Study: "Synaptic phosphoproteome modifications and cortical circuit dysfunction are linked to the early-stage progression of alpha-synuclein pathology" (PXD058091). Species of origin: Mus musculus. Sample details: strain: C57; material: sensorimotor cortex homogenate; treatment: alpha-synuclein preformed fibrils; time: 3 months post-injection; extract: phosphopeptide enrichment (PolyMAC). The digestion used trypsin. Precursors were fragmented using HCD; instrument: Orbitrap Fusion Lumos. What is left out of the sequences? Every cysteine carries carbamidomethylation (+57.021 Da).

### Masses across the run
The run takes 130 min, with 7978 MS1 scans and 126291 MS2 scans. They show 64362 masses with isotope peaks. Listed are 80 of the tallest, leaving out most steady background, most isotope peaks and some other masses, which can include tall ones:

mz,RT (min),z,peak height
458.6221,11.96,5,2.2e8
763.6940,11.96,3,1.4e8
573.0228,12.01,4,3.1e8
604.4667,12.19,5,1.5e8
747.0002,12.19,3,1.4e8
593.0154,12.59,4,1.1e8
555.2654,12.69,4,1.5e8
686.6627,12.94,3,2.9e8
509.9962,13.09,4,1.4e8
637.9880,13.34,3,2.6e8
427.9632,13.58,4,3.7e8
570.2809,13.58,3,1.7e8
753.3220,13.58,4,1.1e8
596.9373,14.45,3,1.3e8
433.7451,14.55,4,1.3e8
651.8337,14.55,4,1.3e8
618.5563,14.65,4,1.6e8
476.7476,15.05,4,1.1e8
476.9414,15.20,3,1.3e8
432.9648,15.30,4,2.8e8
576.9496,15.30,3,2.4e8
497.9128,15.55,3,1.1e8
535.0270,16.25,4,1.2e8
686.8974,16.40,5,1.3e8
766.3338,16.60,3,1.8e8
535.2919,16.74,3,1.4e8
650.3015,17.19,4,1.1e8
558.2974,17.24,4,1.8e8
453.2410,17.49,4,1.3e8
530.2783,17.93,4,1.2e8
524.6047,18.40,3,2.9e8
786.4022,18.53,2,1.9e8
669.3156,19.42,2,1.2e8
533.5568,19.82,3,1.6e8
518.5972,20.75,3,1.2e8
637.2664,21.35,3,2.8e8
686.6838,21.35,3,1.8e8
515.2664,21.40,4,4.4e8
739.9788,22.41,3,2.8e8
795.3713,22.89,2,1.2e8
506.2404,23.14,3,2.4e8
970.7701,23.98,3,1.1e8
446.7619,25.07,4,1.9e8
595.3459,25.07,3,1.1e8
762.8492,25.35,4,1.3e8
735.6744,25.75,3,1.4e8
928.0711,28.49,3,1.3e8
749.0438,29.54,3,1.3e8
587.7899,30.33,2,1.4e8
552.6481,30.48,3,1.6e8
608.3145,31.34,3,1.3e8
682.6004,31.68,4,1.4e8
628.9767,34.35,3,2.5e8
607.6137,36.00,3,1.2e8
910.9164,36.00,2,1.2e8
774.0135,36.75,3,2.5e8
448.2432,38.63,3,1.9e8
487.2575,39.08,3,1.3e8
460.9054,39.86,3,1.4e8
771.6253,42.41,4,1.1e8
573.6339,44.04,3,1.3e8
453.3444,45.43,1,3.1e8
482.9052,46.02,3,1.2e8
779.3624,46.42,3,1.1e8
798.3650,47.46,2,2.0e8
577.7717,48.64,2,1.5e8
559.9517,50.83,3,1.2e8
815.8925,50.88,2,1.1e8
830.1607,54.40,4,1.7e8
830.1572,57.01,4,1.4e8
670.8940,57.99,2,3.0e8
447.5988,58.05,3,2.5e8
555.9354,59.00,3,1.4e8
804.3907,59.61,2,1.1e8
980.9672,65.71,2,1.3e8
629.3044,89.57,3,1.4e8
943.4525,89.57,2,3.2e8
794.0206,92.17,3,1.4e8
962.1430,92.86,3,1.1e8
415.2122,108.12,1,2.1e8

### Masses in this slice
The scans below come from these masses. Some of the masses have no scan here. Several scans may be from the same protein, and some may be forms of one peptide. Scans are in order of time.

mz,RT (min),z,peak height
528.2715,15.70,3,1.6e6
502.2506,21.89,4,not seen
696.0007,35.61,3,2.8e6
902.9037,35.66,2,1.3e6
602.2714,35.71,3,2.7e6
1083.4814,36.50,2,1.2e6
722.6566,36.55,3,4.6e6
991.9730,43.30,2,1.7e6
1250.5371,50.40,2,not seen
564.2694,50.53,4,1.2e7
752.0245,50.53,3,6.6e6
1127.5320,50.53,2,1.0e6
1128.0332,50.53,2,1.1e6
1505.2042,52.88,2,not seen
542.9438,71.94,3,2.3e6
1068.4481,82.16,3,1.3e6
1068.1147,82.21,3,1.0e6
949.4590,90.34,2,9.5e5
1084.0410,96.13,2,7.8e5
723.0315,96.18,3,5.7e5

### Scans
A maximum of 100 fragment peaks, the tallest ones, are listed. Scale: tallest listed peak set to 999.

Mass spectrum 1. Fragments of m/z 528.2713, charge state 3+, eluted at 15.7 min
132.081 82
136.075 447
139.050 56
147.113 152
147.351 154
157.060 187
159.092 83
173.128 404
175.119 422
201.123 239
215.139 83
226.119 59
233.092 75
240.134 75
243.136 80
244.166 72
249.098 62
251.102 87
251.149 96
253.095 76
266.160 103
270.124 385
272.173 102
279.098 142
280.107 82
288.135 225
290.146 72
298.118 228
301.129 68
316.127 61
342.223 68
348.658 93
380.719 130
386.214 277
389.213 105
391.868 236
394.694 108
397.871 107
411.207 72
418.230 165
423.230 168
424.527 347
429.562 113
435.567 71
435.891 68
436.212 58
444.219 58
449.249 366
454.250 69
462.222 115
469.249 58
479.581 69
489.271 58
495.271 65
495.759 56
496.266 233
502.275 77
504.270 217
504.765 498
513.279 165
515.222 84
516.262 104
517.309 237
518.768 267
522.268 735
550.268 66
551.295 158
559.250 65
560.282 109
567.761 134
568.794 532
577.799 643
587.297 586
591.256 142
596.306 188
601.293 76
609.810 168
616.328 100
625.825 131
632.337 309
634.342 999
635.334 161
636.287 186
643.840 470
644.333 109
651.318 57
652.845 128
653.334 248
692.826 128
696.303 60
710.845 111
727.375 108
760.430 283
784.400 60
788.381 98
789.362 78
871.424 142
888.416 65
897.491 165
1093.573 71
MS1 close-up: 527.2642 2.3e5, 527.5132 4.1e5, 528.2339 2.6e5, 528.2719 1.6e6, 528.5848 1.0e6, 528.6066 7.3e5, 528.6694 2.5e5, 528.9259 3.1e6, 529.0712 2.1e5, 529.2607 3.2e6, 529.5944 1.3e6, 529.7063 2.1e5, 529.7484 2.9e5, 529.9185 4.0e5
Peak assignments: 175.12 (y1), 290.15 (y2), 389.21 (y3), 517.31 (y4), 632.34 (y5), 760.43 (y6), 380.72 (y6++), 897.49 (y7), 449.25 (y7++), 513.28 (y8++), 577.80 (y9++), 634.34 (y10++), 423.23 (y10+++), 727.38 (y11++), 316.13 (b2), 504.27 (y8-H2O++), 504.77 (y8-NH3++), 568.79 (y9-H2O++), 625.83 (y10-NH3++), 298.12 (b2-H2O), 411.21 (b3-H2O), 288.14 (a2), 522.27 (precursor-H2O+++), 159.09 (imm(W))
Best hit: EWLEQHKDKVDR
Confidence: 0.99
From: ADP-ribose glycohydrolase MACROD1 (Macrod1, Q922B1)

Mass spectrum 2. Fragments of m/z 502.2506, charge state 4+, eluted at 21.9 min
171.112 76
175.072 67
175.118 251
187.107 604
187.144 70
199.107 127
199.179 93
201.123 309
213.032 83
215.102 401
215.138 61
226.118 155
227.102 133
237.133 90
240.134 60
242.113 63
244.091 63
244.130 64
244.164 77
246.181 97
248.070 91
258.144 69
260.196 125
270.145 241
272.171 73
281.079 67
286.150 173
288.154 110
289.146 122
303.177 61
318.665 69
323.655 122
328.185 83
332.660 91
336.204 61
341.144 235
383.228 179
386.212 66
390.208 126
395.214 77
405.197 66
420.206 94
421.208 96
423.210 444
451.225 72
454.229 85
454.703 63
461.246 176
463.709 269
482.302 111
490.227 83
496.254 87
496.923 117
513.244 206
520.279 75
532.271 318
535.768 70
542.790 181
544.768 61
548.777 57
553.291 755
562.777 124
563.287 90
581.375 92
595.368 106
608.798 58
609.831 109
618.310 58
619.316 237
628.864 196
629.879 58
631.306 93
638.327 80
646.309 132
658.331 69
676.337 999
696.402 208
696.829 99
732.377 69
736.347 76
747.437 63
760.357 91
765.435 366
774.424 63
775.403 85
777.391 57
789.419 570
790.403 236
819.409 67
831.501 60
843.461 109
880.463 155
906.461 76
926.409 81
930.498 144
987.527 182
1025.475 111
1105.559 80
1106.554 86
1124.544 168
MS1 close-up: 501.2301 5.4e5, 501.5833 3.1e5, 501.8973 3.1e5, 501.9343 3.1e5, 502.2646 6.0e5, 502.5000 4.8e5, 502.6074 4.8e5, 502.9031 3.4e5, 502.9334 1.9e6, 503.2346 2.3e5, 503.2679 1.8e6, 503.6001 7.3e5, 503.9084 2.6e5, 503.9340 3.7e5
Peak assignments: 260.20 (y2), 520.28 (y4), 747.44 (y6), 496.25 (y8++), 1105.56 (y9), 553.29 (y9++), 696.83 (y12++), 451.23 (b9++), 544.77 (y9-NH3++), 608.80 (y10-H2O++), 1106.55 (y9 M+1)
Best hit: TKPEASGTENEDKVMEIK
Confidence: 0.90
From: Guanylate cyclase soluble subunit alpha-2 (Gucy1a2, F8VQK3)
Apparently also in the isolation window: ERHPGSFDVVHVK [z=3] - 246.18 (y2), 286.15 (b2), 423.21 (b3), 581.38 (y5), 696.40 (y6), 926.41 (b8), 930.50 (y8), 987.53 (y9), 1025.48 (b9), 1124.54 (b10)

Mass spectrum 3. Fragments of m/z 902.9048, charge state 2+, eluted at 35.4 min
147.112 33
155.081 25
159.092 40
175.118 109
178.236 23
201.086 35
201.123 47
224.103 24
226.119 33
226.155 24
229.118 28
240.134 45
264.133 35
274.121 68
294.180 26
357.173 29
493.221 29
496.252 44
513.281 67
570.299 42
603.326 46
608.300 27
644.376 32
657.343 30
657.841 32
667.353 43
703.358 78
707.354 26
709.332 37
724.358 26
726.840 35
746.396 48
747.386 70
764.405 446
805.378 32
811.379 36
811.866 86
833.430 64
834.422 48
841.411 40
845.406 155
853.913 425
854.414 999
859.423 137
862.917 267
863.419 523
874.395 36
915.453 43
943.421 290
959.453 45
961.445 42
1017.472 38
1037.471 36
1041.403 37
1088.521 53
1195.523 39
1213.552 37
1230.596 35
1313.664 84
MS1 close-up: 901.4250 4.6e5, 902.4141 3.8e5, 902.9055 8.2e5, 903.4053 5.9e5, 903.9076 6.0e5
Peak assignments: 175.12 (y1), 513.28 (y5), 570.30 (y6), 667.35 (y7), 764.41 (y8), 274.12 (b2), 874.40 (b7), 1041.40 (b8), 496.25 (y5-NH3), 746.40 (y8-H2O), 747.39 (y8-NH3), 833.43 (y9-H3PO4), 1213.55 (y12-H2O), 943.42 (b8-H3PO4), 853.91 (precursor-H3PO4++), 159.09 (imm(W))
Best hit: LCWNGSRS[Phospho]PPGPPGSR
Confidence: 0.90
From: Guanylate cyclase soluble subunit alpha-2 (Gucy1a2, F8VQK3)

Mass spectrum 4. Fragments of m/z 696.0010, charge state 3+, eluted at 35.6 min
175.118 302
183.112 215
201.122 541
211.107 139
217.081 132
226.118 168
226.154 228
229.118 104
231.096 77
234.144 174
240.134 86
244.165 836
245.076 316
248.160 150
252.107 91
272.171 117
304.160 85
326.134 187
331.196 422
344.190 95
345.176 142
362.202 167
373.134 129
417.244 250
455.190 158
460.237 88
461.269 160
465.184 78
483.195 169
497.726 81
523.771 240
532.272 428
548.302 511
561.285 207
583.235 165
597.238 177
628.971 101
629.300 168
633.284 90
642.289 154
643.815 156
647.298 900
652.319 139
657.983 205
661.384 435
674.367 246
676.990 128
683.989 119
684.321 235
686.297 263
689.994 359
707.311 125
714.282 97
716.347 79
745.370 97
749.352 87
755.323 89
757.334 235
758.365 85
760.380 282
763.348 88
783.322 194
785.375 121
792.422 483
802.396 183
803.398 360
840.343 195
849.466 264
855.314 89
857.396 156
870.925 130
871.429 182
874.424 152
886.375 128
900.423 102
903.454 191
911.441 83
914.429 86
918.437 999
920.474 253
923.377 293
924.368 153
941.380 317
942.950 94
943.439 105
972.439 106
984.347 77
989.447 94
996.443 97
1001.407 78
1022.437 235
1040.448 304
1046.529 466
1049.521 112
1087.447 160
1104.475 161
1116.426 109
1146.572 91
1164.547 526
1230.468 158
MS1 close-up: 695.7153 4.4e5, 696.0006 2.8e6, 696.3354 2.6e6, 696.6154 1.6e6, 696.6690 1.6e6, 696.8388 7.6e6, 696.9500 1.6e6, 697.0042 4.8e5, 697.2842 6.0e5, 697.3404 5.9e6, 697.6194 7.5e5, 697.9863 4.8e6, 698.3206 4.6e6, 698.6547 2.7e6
Peak assignments: 244.17 (y2), 331.20 (y3), 460.24 (y4), 561.29 (y5), 674.37 (y6), 918.44 (y8), 1046.53 (y9), 523.77 (y9++), 745.37 (y13++), 802.40 (y14++), 870.93 (y15++), 942.95 (y17++), 628.97 (y17+++), 657.98 (y18+++), 676.99 (y19+++), 483.20 (b6), 597.24 (b7), 783.32 (b8), 840.34 (b9), 941.38 (b10), 1040.45 (b11), 642.29 (b13++), 763.35 (b15++), 226.15 (y2-H2O), 900.42 (y8-H2O), 465.18 (b6-H2O), 923.38 (b10-H2O), 1022.44 (b11-H2O), 633.28 (b13-H2O++), 755.32 (a8), 689.99 (precursor-H2O+++), 629.30 (y17+++ M+1), 871.43 (y15++ M+1)
Best hit: GGSGSHNWGTVKDELTESPK
Confidence: 0.99
From: SERPINE1 mRNA-binding protein 1 (Serbp1, Q9CY58)
Apparently also in the isolation window: EVDEQMLSVQSK [z=2] - 229.12 (b2), 234.14 (y2), 362.20 (y3), 461.27 (y4), 548.30 (y5), 661.38 (y6), 792.42 (y7), 1049.52 (y9), 1164.55 (y10)

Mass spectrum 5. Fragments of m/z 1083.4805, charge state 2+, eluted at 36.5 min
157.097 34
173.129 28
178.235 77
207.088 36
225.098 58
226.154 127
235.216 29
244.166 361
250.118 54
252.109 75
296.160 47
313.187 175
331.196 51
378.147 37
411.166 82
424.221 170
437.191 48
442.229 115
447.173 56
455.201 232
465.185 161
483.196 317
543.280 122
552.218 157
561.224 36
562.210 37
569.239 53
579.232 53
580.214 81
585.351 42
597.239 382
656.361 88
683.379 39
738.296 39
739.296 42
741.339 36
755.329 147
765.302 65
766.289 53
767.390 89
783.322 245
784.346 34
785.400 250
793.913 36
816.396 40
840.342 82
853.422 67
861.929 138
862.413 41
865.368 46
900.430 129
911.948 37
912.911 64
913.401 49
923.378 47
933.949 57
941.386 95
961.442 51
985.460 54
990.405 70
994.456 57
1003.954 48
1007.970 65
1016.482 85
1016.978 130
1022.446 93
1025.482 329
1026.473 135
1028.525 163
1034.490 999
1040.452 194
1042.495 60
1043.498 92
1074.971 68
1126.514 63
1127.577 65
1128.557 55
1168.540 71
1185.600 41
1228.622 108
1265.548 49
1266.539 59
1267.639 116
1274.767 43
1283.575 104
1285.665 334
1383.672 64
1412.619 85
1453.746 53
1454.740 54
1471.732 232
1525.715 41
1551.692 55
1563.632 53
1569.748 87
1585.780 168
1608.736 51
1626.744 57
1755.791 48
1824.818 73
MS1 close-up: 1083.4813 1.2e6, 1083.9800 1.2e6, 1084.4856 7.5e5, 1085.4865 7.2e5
Against scan 4, this peptide measures about 79.97 Da heavier. Shared peaks include scan 4's b6, b7, b8, b9, b10, b11 and y2. Shifted by that mass: that scan's y3 to 411.17, y9 to 1126.51.
Peak assignments: 244.17 (y2), 411.17 (y3), 1126.51 (y9), 1569.75 (y13), 1026.47 (y18++), 483.20 (b6), 597.24 (b7), 783.32 (b8), 840.34 (b9), 941.39 (b10), 1040.45 (b11), 1168.54 (b12), 1283.58 (b13), 1412.62 (b14), 1525.72 (b15), 1626.74 (b16), 1755.79 (b17), 226.15 (y2-H2O), 313.19 (y3-H3PO4), 442.23 (y4-H3PO4), 543.28 (y5-H3PO4), 656.36 (y6-H3PO4), 785.40 (y7-H3PO4), 865.37 (y7-H2O), 900.43 (y8-H3PO4), 1028.53 (y9-H3PO4), 1127.58 (y10-H3PO4), 1228.62 (y11-H3PO4), 1285.67 (y12-H3PO4), 1471.73 (y13-H3PO4), 1551.69 (y13-H2O), 1585.78 (y14-H3PO4), 861.93 (y15-H3PO4++), 933.95 (y17-H3PO4++), 465.19 (b6-H2O), 579.23 (b7-H2O), 580.21 (b7-NH3), 765.30 (b8-H2O), 766.29 (b8-NH3), 923.38 (b10-H2O), 1022.45 (b11-H2O), 1265.55 (b13-H2O), 1266.54 (b13-NH3), 1608.74 (b16-H2O), 1824.82 (b18-H3PO4), 912.91 (b18-H3PO4++), 961.44 (b19-H3PO4++), 455.20 (a6), 755.33 (a8), 1034.49 (precursor-H3PO4++), 1074.97 (precursor-NH3++), 207.09 (internal SH-H2O), 225.10 (internal SH), 252.11 (internal HN)
Best hit: GGSGSHNWGTVKDELTES[Phospho]PK
Confidence: 0.99
From: SERPINE1 mRNA-binding protein 1 (Serbp1, Q9CY58)

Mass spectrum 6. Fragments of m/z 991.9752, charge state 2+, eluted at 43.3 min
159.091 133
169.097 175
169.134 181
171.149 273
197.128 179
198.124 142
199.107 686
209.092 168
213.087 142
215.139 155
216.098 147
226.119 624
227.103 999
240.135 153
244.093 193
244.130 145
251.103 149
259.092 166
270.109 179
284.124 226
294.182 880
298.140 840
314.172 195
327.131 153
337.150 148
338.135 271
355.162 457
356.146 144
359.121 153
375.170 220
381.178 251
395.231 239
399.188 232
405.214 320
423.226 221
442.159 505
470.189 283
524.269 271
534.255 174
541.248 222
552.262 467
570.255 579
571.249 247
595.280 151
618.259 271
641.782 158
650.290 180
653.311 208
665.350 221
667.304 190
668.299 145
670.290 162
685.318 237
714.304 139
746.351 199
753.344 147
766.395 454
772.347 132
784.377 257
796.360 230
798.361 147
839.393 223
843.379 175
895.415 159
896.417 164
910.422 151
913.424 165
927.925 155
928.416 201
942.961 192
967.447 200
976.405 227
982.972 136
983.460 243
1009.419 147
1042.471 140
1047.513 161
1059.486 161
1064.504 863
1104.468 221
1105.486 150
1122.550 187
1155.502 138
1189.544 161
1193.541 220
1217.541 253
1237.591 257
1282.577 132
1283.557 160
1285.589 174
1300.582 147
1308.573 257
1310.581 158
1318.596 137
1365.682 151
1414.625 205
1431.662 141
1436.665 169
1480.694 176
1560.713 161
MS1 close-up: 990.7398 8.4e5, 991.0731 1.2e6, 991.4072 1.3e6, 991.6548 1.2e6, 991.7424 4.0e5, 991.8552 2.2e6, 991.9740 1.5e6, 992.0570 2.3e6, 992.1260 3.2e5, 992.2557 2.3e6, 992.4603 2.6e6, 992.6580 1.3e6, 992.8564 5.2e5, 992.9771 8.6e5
Peak assignments: 294.18 (y2), 423.23 (y3), 552.26 (y4), 665.35 (y5), 766.40 (y6), 1122.55 (y9), 1237.59 (y10), 1365.68 (y11), 1480.69 (y12), 927.93 (y15++), 375.17 (b3), 618.26 (b5), 746.35 (b6), 976.41 (b8), 1104.47 (b9), 1217.54 (b10), 1318.60 (b11), 1431.66 (b12), 1560.71 (b13), 405.21 (y3-H2O), 534.26 (y4-H2O), 843.38 (b7-H2O), 1300.58 (b11-H2O), 1414.63 (b12-NH3), 772.35 (b13-NH3++), 910.42 (b15-NH3++), 1189.54 (a10), 982.97 (precursor-H2O++), 983.46 (precursor-NH3++), 359.12 (internal DQD)
Best hit: KMDQDKDDQITLEEFK
Confidence: 0.98
From: Hippocalcin-like protein 4 (Hpcal4, Q8BGZ1)

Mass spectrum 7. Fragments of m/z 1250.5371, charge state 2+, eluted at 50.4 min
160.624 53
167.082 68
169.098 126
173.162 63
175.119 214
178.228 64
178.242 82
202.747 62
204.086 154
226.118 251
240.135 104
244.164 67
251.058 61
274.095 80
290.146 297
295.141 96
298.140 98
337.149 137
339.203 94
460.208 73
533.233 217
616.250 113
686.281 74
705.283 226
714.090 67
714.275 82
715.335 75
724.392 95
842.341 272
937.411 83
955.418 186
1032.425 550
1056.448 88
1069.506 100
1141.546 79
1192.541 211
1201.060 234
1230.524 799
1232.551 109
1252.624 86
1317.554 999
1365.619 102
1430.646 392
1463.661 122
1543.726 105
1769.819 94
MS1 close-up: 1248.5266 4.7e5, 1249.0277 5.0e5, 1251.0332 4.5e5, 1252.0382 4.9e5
Peak assignments: 175.12 (y1), 290.15 (y2), 533.23 (y4), 705.28 (y6), 1032.43 (y9), 1230.52 (y11), 1317.55 (y12), 1430.65 (y13), 1543.73 (y14), 226.12 (internal PQ), 339.20 (internal PQL)
Best hit: QSYGES[Phospho]PQLLSPTPTEGDQDDR
Confidence: 0.70
Not ruled out: QSY[Phospho]GESPQLLSPTPTEGDQDDR, probability 0.10; QS[Phospho]YGESPQLLSPTPTEGDQDDR, probability 0.10
Positional isomers that this scan does not fully resolve.
From: Isoform 4 of Actin-binding LIM protein 2 (Ablim2, Q8BL65-4) (or a close relative)

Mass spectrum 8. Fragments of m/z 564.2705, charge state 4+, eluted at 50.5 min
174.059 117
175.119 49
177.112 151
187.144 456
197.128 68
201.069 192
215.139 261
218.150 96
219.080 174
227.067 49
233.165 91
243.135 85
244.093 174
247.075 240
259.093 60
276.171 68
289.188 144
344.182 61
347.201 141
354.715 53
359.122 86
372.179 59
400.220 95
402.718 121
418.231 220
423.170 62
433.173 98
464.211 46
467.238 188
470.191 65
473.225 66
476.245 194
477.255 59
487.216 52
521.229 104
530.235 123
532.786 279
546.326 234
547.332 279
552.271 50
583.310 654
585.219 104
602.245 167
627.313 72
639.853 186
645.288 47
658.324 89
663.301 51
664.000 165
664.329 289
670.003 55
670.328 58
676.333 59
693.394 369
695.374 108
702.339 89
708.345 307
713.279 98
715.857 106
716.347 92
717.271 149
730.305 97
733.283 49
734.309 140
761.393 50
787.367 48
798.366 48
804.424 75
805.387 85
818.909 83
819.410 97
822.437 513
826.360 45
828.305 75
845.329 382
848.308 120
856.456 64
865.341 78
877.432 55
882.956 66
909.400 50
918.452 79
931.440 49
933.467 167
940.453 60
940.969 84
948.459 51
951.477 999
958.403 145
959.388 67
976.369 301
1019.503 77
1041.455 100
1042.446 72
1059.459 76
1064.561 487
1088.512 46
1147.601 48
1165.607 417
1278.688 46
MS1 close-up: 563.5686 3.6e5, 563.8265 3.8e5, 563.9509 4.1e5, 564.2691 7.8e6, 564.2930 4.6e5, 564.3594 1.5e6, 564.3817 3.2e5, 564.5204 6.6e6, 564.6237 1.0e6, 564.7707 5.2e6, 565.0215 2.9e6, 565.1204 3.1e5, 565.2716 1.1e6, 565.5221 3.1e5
Peak assignments: 218.15 (y2), 289.19 (y3), 418.23 (y4), 546.33 (y5), 693.39 (y6), 347.20 (y6++), 822.44 (y7), 951.48 (y8), 476.25 (y8++), 1064.56 (y9), 532.79 (y9++), 1165.61 (y10), 583.31 (y10++), 1278.69 (y11), 639.85 (y11++), 761.39 (y13++), 818.91 (y14++), 882.96 (y15++), 627.31 (y16+++), 670.00 (y17+++), 708.35 (y18+++), 247.08 (b2), 733.28 (b6), 848.31 (b7), 976.37 (b8), 400.22 (y4-H2O), 804.42 (y7-H2O), 402.72 (y7-H2O++), 933.47 (y8-H2O), 467.24 (y8-H2O++), 1147.60 (y10-H2O), 695.37 (y12-NH3++), 219.08 (a2), 187.14 (internal IT-CO), 197.13 (internal IT-H2O), 215.14 (internal IT), 243.14 (internal LE), 244.09 (internal DQ), 259.09 (internal EE), 276.17 (internal FK), 344.18 (internal TLE), 359.12 (internal DQD), 372.18 (internal LEE), 473.23 (internal TLEE), 487.22 (internal DQDK), 819.41 (y14++ M+1)
Best hit: MDQDKDDQITLEEFKEAAK
Confidence: 0.99
From: Hippocalcin-like protein 4 (Hpcal4, Q8BGZ1)

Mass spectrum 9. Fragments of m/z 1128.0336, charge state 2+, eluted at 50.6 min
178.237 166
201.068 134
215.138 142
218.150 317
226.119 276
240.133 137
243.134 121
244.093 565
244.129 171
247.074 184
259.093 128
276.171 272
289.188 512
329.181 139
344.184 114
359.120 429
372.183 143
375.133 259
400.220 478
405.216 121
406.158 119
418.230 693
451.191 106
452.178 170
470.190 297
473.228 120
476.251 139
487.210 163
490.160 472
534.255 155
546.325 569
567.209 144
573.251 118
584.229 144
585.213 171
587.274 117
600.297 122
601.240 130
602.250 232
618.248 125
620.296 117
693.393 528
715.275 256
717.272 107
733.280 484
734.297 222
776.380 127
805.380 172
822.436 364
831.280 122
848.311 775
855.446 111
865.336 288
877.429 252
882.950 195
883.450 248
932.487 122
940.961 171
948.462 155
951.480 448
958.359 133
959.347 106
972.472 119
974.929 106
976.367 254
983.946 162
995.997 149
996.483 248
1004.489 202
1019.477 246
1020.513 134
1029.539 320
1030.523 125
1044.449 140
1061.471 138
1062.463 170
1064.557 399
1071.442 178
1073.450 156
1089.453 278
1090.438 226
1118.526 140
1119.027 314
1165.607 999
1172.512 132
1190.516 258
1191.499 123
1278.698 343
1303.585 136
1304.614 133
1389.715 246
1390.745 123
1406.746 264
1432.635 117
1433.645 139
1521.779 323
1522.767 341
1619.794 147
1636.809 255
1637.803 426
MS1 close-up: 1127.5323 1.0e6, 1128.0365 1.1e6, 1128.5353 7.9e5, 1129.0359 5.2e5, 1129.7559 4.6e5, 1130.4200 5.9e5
Peak assignments: 218.15 (y2), 289.19 (y3), 418.23 (y4), 546.33 (y5), 693.39 (y6), 822.44 (y7), 951.48 (y8), 1064.56 (y9), 1165.61 (y10), 1278.70 (y11), 1406.75 (y12), 1521.78 (y13), 1636.81 (y14), 882.95 (y15++), 1004.49 (y17++), 247.07 (b2), 375.13 (b3), 490.16 (b4), 618.25 (b5), 733.28 (b6), 848.31 (b7), 976.37 (b8), 1089.45 (b9), 1303.59 (b11), 1432.64 (b12), 400.22 (y4-H2O), 1389.72 (y12-NH3), 1619.79 (y14-NH3), 715.28 (b6-H2O), 831.28 (b7-NH3), 958.36 (b8-H2O), 959.35 (b8-NH3), 1071.44 (b9-H2O), 974.93 (b16-NH3++), 1118.53 (precursor-H2O++), 1119.03 (precursor-NH3++), 215.14 (internal IT), 243.13 (internal LE), 244.09 (internal DQ), 244.13 (internal DK), 259.09 (internal EE), 276.17 (internal FK), 329.18 (internal KEA), 344.18 (internal TLE), 359.12 (internal DQD), 405.22 (internal EFK), 406.16 (internal EEF), 476.25 (internal FKEA), 534.26 (internal EEFK), 883.45 (y15++ M+1), 1433.65 (b12 M+1), 1637.80 (y14 M+1)
Best hit: MDQDKDDQITLEEFKEAAK with an M+1 precursor
Confidence: 0.99
From: Hippocalcin-like protein 4 (Hpcal4, Q8BGZ1)

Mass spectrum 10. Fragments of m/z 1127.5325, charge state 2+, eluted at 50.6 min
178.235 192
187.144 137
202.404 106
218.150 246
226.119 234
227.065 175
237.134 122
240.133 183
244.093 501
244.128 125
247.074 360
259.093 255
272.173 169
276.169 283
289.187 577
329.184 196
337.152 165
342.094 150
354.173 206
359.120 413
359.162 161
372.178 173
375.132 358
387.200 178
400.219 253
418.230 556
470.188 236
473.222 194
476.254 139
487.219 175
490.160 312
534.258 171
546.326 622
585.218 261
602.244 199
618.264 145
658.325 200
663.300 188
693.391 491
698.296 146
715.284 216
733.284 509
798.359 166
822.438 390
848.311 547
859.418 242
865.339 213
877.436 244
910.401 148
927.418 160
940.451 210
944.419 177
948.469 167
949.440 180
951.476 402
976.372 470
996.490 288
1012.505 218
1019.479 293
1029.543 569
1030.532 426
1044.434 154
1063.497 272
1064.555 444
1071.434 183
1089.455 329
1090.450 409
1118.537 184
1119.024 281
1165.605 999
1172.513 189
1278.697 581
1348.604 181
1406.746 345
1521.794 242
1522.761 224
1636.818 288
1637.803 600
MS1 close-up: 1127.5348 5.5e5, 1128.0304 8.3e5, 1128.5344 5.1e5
Same neutral mass as scan 8, at another charge and at about the same time. Shared peaks include scan 8's y4, y5, y6, y7, y8, y9, y10 and y11.
Peak assignments: 218.15 (y2), 289.19 (y3), 418.23 (y4), 546.33 (y5), 693.39 (y6), 822.44 (y7), 951.48 (y8), 1064.56 (y9), 1165.61 (y10), 1278.70 (y11), 1406.75 (y12), 1521.79 (y13), 1636.82 (y14), 247.07 (b2), 375.13 (b3), 490.16 (b4), 618.26 (b5), 733.28 (b6), 848.31 (b7), 976.37 (b8), 1089.46 (b9), 400.22 (y4-H2O), 715.28 (b6-H2O), 1071.43 (b9-H2O), 910.40 (b15-NH3++), 1118.54 (precursor-H2O++), 1119.02 (precursor-NH3++), 244.09 (internal DQ), 244.13 (internal DK), 259.09 (internal EE), 276.17 (internal FK), 329.18 (internal KEA), 359.12 (internal DQD), 372.18 (internal LEE), 473.22 (internal TLEE), 476.25 (internal FKEA), 487.22 (internal DQDK), 534.26 (internal EEFK), 1090.45 (b9 M+1)
Best hit: MDQDKDDQITLEEFKEAAK
Confidence: 0.99
From: Hippocalcin-like protein 4 (Hpcal4, Q8BGZ1)

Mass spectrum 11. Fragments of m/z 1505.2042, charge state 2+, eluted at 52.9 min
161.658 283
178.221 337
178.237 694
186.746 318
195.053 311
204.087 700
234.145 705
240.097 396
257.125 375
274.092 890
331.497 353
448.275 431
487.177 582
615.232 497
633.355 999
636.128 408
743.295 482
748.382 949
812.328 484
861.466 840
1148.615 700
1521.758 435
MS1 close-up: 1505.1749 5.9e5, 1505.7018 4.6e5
Peak assignments: 234.15 (y2), 448.28 (y4), 633.36 (y6), 748.38 (y7), 861.47 (y8), 1148.62 (y11), 487.18 (b4), 615.23 (b5), 743.30 (b7), 257.13 (internal QQ)
Best hit: DDQQQGASLGTSQDNSQTSSLIDGQTLSK
Confidence: 0.90
From: Long-chain-fatty-acid--CoA ligase ACSBG1 (Acsbg1, Q99PU5)

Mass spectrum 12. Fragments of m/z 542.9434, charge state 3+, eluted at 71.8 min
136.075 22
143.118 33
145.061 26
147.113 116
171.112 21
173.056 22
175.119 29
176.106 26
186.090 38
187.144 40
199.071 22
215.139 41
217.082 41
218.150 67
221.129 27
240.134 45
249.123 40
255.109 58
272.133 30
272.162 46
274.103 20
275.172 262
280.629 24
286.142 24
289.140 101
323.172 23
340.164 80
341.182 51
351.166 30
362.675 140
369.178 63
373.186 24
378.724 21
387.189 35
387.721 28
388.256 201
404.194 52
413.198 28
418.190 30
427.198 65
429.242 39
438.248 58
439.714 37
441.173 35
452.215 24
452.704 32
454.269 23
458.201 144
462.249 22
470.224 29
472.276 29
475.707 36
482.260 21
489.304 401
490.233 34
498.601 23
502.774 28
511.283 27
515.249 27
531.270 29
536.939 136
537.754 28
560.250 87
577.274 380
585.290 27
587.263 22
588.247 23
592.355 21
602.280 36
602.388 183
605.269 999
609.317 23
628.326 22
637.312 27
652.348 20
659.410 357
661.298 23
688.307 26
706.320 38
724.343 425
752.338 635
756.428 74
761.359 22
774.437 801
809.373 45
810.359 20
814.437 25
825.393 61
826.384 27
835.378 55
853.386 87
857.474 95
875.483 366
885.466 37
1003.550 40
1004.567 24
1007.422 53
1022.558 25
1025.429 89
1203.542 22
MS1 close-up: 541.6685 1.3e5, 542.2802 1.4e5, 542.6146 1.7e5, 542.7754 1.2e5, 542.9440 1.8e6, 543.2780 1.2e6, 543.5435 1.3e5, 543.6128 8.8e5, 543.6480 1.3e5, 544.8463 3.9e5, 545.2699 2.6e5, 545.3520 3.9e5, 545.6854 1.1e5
Peak assignments: 147.11 (y1), 275.17 (y2), 774.44 (y6), 387.72 (y6++), 875.48 (y7), 438.25 (y7++), 752.34 (b6), 853.39 (b7), 387.19 (y3-NH3), 515.25 (y4-H2O), 756.43 (y6-H2O), 857.47 (y7-H2O), 429.24 (y7-H2O++), 835.38 (b7-H2O), 724.34 (a6), 825.39 (a7), 536.94 (precursor-H2O+++), 472.28 (internal TLKE), 136.08 (imm(Y))
Best hit: AY[Phospho]PLNLTLKEEQK
Confidence: 0.85
From: Pogo transposable element with KRAB domain (Pogk, Q80TC5)
Apparently also in the isolation window: DREGFFTNGLTLGAK [z=3] - 218.15 (y2), 272.13 (b2), 388.26 (y4), 458.20 (b4), 489.30 (y5), 602.39 (y6), 605.27 (b5), 659.41 (y7)

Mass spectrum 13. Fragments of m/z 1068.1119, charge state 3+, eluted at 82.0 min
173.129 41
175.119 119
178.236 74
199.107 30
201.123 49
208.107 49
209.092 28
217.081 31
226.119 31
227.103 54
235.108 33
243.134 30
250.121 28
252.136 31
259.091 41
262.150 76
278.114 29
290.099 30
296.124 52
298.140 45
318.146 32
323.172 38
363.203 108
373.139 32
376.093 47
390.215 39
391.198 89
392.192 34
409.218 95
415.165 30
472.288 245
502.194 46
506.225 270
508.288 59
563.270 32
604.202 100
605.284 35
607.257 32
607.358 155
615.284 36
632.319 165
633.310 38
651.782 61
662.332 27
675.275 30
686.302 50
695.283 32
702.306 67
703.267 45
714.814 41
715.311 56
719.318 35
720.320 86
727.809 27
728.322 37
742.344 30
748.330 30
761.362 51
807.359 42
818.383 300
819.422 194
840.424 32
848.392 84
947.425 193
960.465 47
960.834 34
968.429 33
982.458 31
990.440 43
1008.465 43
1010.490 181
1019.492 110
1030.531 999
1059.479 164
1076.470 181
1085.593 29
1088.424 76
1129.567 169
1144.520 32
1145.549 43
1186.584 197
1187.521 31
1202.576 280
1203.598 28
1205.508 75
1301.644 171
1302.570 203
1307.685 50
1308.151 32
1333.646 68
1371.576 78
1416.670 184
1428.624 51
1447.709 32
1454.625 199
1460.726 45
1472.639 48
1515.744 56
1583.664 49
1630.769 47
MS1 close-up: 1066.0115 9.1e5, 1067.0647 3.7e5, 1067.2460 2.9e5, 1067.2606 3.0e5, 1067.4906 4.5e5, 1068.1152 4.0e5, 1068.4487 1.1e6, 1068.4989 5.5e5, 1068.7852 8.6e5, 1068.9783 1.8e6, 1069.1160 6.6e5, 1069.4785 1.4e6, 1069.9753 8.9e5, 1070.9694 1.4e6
Peak assignments: 175.12 (y1), 262.15 (y2), 472.29 (y4), 632.32 (y5), 761.36 (y6), 818.38 (y7), 947.43 (y8), 1076.47 (y9), 1205.51 (y10), 1302.57 (y11), 651.78 (y11++), 201.12 (b2), 1371.58 (y12-H3PO4), 686.30 (y12-H3PO4++), 1472.64 (y13-H3PO4), 720.32 (b7-H2O), 807.36 (b8-H2O), 173.13 (a2), 290.10 (internal SSD)
Best hit: ISSESFSSLSSDYLETS[Phospho]PEEEGECPLSR
Confidence: 0.85
From: Guanylate cyclase soluble subunit alpha-2 (Gucy1a2, F8VQK3)
Apparently also in the isolation window: ELGDDCNFGPALGEVGEAMR [z=2] - 243.13 (b2), 662.33 (y6), 848.39 (y8), 1129.57 (y11), 1186.58 (y12), 1447.71 (y14)

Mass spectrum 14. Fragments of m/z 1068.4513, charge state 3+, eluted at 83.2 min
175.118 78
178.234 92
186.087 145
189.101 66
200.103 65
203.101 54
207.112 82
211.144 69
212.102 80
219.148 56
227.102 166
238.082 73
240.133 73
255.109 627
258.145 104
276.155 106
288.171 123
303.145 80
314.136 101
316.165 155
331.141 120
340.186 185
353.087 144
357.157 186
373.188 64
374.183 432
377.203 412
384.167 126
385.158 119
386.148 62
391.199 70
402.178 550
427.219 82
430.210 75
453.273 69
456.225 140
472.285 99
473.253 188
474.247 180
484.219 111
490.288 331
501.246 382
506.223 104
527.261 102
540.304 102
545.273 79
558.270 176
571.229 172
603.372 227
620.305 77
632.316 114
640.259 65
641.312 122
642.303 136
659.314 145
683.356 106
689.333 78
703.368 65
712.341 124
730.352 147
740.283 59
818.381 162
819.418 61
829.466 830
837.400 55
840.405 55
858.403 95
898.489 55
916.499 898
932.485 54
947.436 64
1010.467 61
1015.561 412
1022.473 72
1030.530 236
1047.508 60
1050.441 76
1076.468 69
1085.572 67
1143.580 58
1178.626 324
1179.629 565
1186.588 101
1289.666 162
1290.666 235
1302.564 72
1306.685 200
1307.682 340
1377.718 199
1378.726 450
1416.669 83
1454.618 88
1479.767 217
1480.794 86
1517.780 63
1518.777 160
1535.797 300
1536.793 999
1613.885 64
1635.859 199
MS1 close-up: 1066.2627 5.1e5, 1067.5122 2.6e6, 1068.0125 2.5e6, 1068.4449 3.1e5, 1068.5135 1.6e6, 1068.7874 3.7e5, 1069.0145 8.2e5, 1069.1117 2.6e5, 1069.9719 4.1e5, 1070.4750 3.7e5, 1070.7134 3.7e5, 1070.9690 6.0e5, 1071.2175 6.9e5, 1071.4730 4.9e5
Peak assignments: 175.12 (y1), 472.29 (y4), 632.32 (y5), 818.38 (y7), 947.44 (y8), 1076.47 (y9), 1302.56 (y11)
Best hit: ISSESFSSLSSDY[Phospho]LETSPEEEGECPLSR with an M+1 precursor
Confidence: 0.15
Not ruled out: ISSES[Phospho]FSSLSSDYLETSPEEEGECPLSR with an M+1 precursor, probability 0.15; ISS[Phospho]ESFSSLSSDYLETSPEEEGECPLSR with an M+1 precursor, probability 0.10; IS[Phospho]SESFSSLSSDYLETSPEEEGECPLSR with an M+1 precursor, probability 0.10
Positional isomers that this scan does not fully resolve.
From: Guanylate cyclase soluble subunit alpha-2 (Gucy1a2, F8VQK3), if the peptide is right

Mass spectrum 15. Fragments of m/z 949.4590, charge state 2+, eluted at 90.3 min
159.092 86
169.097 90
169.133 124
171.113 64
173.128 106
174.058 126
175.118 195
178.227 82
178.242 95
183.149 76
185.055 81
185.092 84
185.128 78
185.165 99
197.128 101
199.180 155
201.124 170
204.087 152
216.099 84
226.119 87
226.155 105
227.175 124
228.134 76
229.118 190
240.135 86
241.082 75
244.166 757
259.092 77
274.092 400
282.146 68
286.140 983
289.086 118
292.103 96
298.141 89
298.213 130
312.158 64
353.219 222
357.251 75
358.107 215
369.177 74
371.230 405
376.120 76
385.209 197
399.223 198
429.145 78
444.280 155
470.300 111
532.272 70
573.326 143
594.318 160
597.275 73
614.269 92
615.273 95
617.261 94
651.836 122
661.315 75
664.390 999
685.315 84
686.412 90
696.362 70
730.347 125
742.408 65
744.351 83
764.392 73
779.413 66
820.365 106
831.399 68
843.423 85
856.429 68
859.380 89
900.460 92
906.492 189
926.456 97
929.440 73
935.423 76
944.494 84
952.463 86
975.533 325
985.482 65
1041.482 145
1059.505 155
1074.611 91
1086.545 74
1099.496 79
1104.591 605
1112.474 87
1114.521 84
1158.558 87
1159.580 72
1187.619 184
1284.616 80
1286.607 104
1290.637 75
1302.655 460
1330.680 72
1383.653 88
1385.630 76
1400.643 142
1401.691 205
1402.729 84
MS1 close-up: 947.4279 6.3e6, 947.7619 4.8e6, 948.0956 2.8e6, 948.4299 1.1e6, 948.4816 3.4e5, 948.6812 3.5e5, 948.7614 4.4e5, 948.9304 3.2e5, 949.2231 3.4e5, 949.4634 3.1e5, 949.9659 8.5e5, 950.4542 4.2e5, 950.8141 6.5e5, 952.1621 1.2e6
Peak assignments: 244.17 (y2), 357.25 (y3), 444.28 (y4), 573.33 (y5), 686.41 (y6), 906.49 (y8), 1104.59 (y10), 1400.64 (y12), 229.12 (b2), 286.14 (b3), 399.22 (b4), 226.16 (y2-H2O), 1187.62 (y11-H3PO4), 594.32 (y11-H3PO4++), 1302.66 (y12-H3PO4), 651.84 (y12-H3PO4++), 696.36 (b7-H3PO4), 201.12 (a2), 371.23 (a4), 385.21 (internal DGLV), 661.32 (internal PTGYIE)
Best hit: LDGLVDT[Phospho]PTGYIESLPK
Confidence: 0.90
From: Nucleosome assembly protein 1-like 1 (Nap1l1, P28656)

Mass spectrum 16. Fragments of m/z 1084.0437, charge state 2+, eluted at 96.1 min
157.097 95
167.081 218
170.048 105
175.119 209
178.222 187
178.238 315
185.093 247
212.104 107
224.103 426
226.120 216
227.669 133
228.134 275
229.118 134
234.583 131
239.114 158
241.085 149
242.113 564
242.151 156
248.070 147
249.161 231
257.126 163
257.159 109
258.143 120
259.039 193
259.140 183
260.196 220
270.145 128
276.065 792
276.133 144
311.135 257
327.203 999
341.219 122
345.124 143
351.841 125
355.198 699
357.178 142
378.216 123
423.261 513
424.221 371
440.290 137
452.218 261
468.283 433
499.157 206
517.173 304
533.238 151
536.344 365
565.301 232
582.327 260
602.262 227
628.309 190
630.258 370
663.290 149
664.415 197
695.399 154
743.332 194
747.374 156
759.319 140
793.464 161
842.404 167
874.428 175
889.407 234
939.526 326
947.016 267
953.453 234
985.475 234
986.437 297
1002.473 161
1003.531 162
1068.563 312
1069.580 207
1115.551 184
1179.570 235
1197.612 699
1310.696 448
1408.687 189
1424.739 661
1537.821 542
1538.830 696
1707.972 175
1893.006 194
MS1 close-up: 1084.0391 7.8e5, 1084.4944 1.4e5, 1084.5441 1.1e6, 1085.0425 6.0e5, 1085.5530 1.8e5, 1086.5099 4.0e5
Peak assignments: 260.20 (y2), 423.26 (y3), 536.34 (y4), 939.53 (y7), 1068.56 (y8), 1197.61 (y9), 1310.70 (y10), 1424.74 (y11), 1537.82 (y12), 276.07 (b2), 517.17 (b5), 630.26 (b6), 743.33 (b7), 499.16 (b5-H2O), 953.45 (b9-NH3), 248.07 (a2), 345.12 (a3), 602.26 (a6), 224.10 (internal PSG-H2O), 242.11 (internal PSG), 258.14 (internal SGI), 341.22 (internal ILN), 355.20 (internal PSGI), 357.18 (internal NLE), 468.28 (internal PSGIL), 533.24 (internal EFQQ), 582.33 (internal PSGILN), 1538.83 (y12 M+1)
Best hit: DCPSGILNLEEFQQLYIK
Confidence: 0.99
From: Hippocalcin-like protein 4 (Hpcal4, Q8BGZ1)

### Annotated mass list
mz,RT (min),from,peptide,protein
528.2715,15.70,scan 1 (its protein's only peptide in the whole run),EWLEQHKDKVDR,Macrod1 (rests on one peptide)
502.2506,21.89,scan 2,TKPEASGTENEDKVMEIK,Gucy1a2
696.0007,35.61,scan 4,GGSGSHNWGTVKDELTESPK,Serbp1
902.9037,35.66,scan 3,LCWNGSRS[Phospho]PPGPPGSR,Gucy1a2
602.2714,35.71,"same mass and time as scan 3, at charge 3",LCWNGSRS[Phospho]PPGPPGSR,Gucy1a2
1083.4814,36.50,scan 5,GGSGSHNWGTVKDELTES[Phospho]PK,Serbp1
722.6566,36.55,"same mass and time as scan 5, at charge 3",GGSGSHNWGTVKDELTES[Phospho]PK,Serbp1
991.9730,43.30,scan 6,KMDQDKDDQITLEEFK,Hpcal4
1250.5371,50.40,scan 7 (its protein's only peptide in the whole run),QSYGES[Phospho]PQLLSPTPTEGDQDDR (site uncertain),Ablim2 (or a close relative) (rests on one peptide)
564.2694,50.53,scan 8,MDQDKDDQITLEEFKEAAK,Hpcal4
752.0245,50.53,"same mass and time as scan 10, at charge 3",MDQDKDDQITLEEFKEAAK,Hpcal4
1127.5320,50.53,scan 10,MDQDKDDQITLEEFKEAAK,Hpcal4
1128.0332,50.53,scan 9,MDQDKDDQITLEEFKEAAK with an M+1 precursor,Hpcal4
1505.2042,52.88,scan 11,DDQQQGASLGTSQDNSQTSSLIDGQTLSK,Acsbg1
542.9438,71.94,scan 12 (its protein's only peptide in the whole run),AY[Phospho]PLNLTLKEEQK,Pogk (rests on one peptide)
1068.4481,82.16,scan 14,ISSESFSSLSSDY[Phospho]LETSPEEEGECPLSR with an M+1 precursor (only a guess),"Gucy1a2, if the peptide is right"
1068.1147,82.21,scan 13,ISSESFSSLSSDYLETS[Phospho]PEEEGECPLSR,Gucy1a2
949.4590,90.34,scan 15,LDGLVDT[Phospho]PTGYIESLPK,Nap1l1
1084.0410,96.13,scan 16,DCPSGILNLEEFQQLYIK,Hpcal4
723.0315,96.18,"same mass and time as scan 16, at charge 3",DCPSGILNLEEFQQLYIK,Hpcal4

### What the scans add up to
- Scans 2, 3 and 13: 3 peptides of Guanylate cyclase soluble subunit alpha-2 (Gucy1a2, F8VQK3). These scans cover residues 6-49 and 388-405 of its 730 residues. Scan 14 may belong here too.
- Scans 6, 8, 9, 10 and 16: 3 peptides of Hippocalcin-like protein 4 (Hpcal4, Q8BGZ1). These scans cover residues 37-54 and 157-176 of its 191 residues.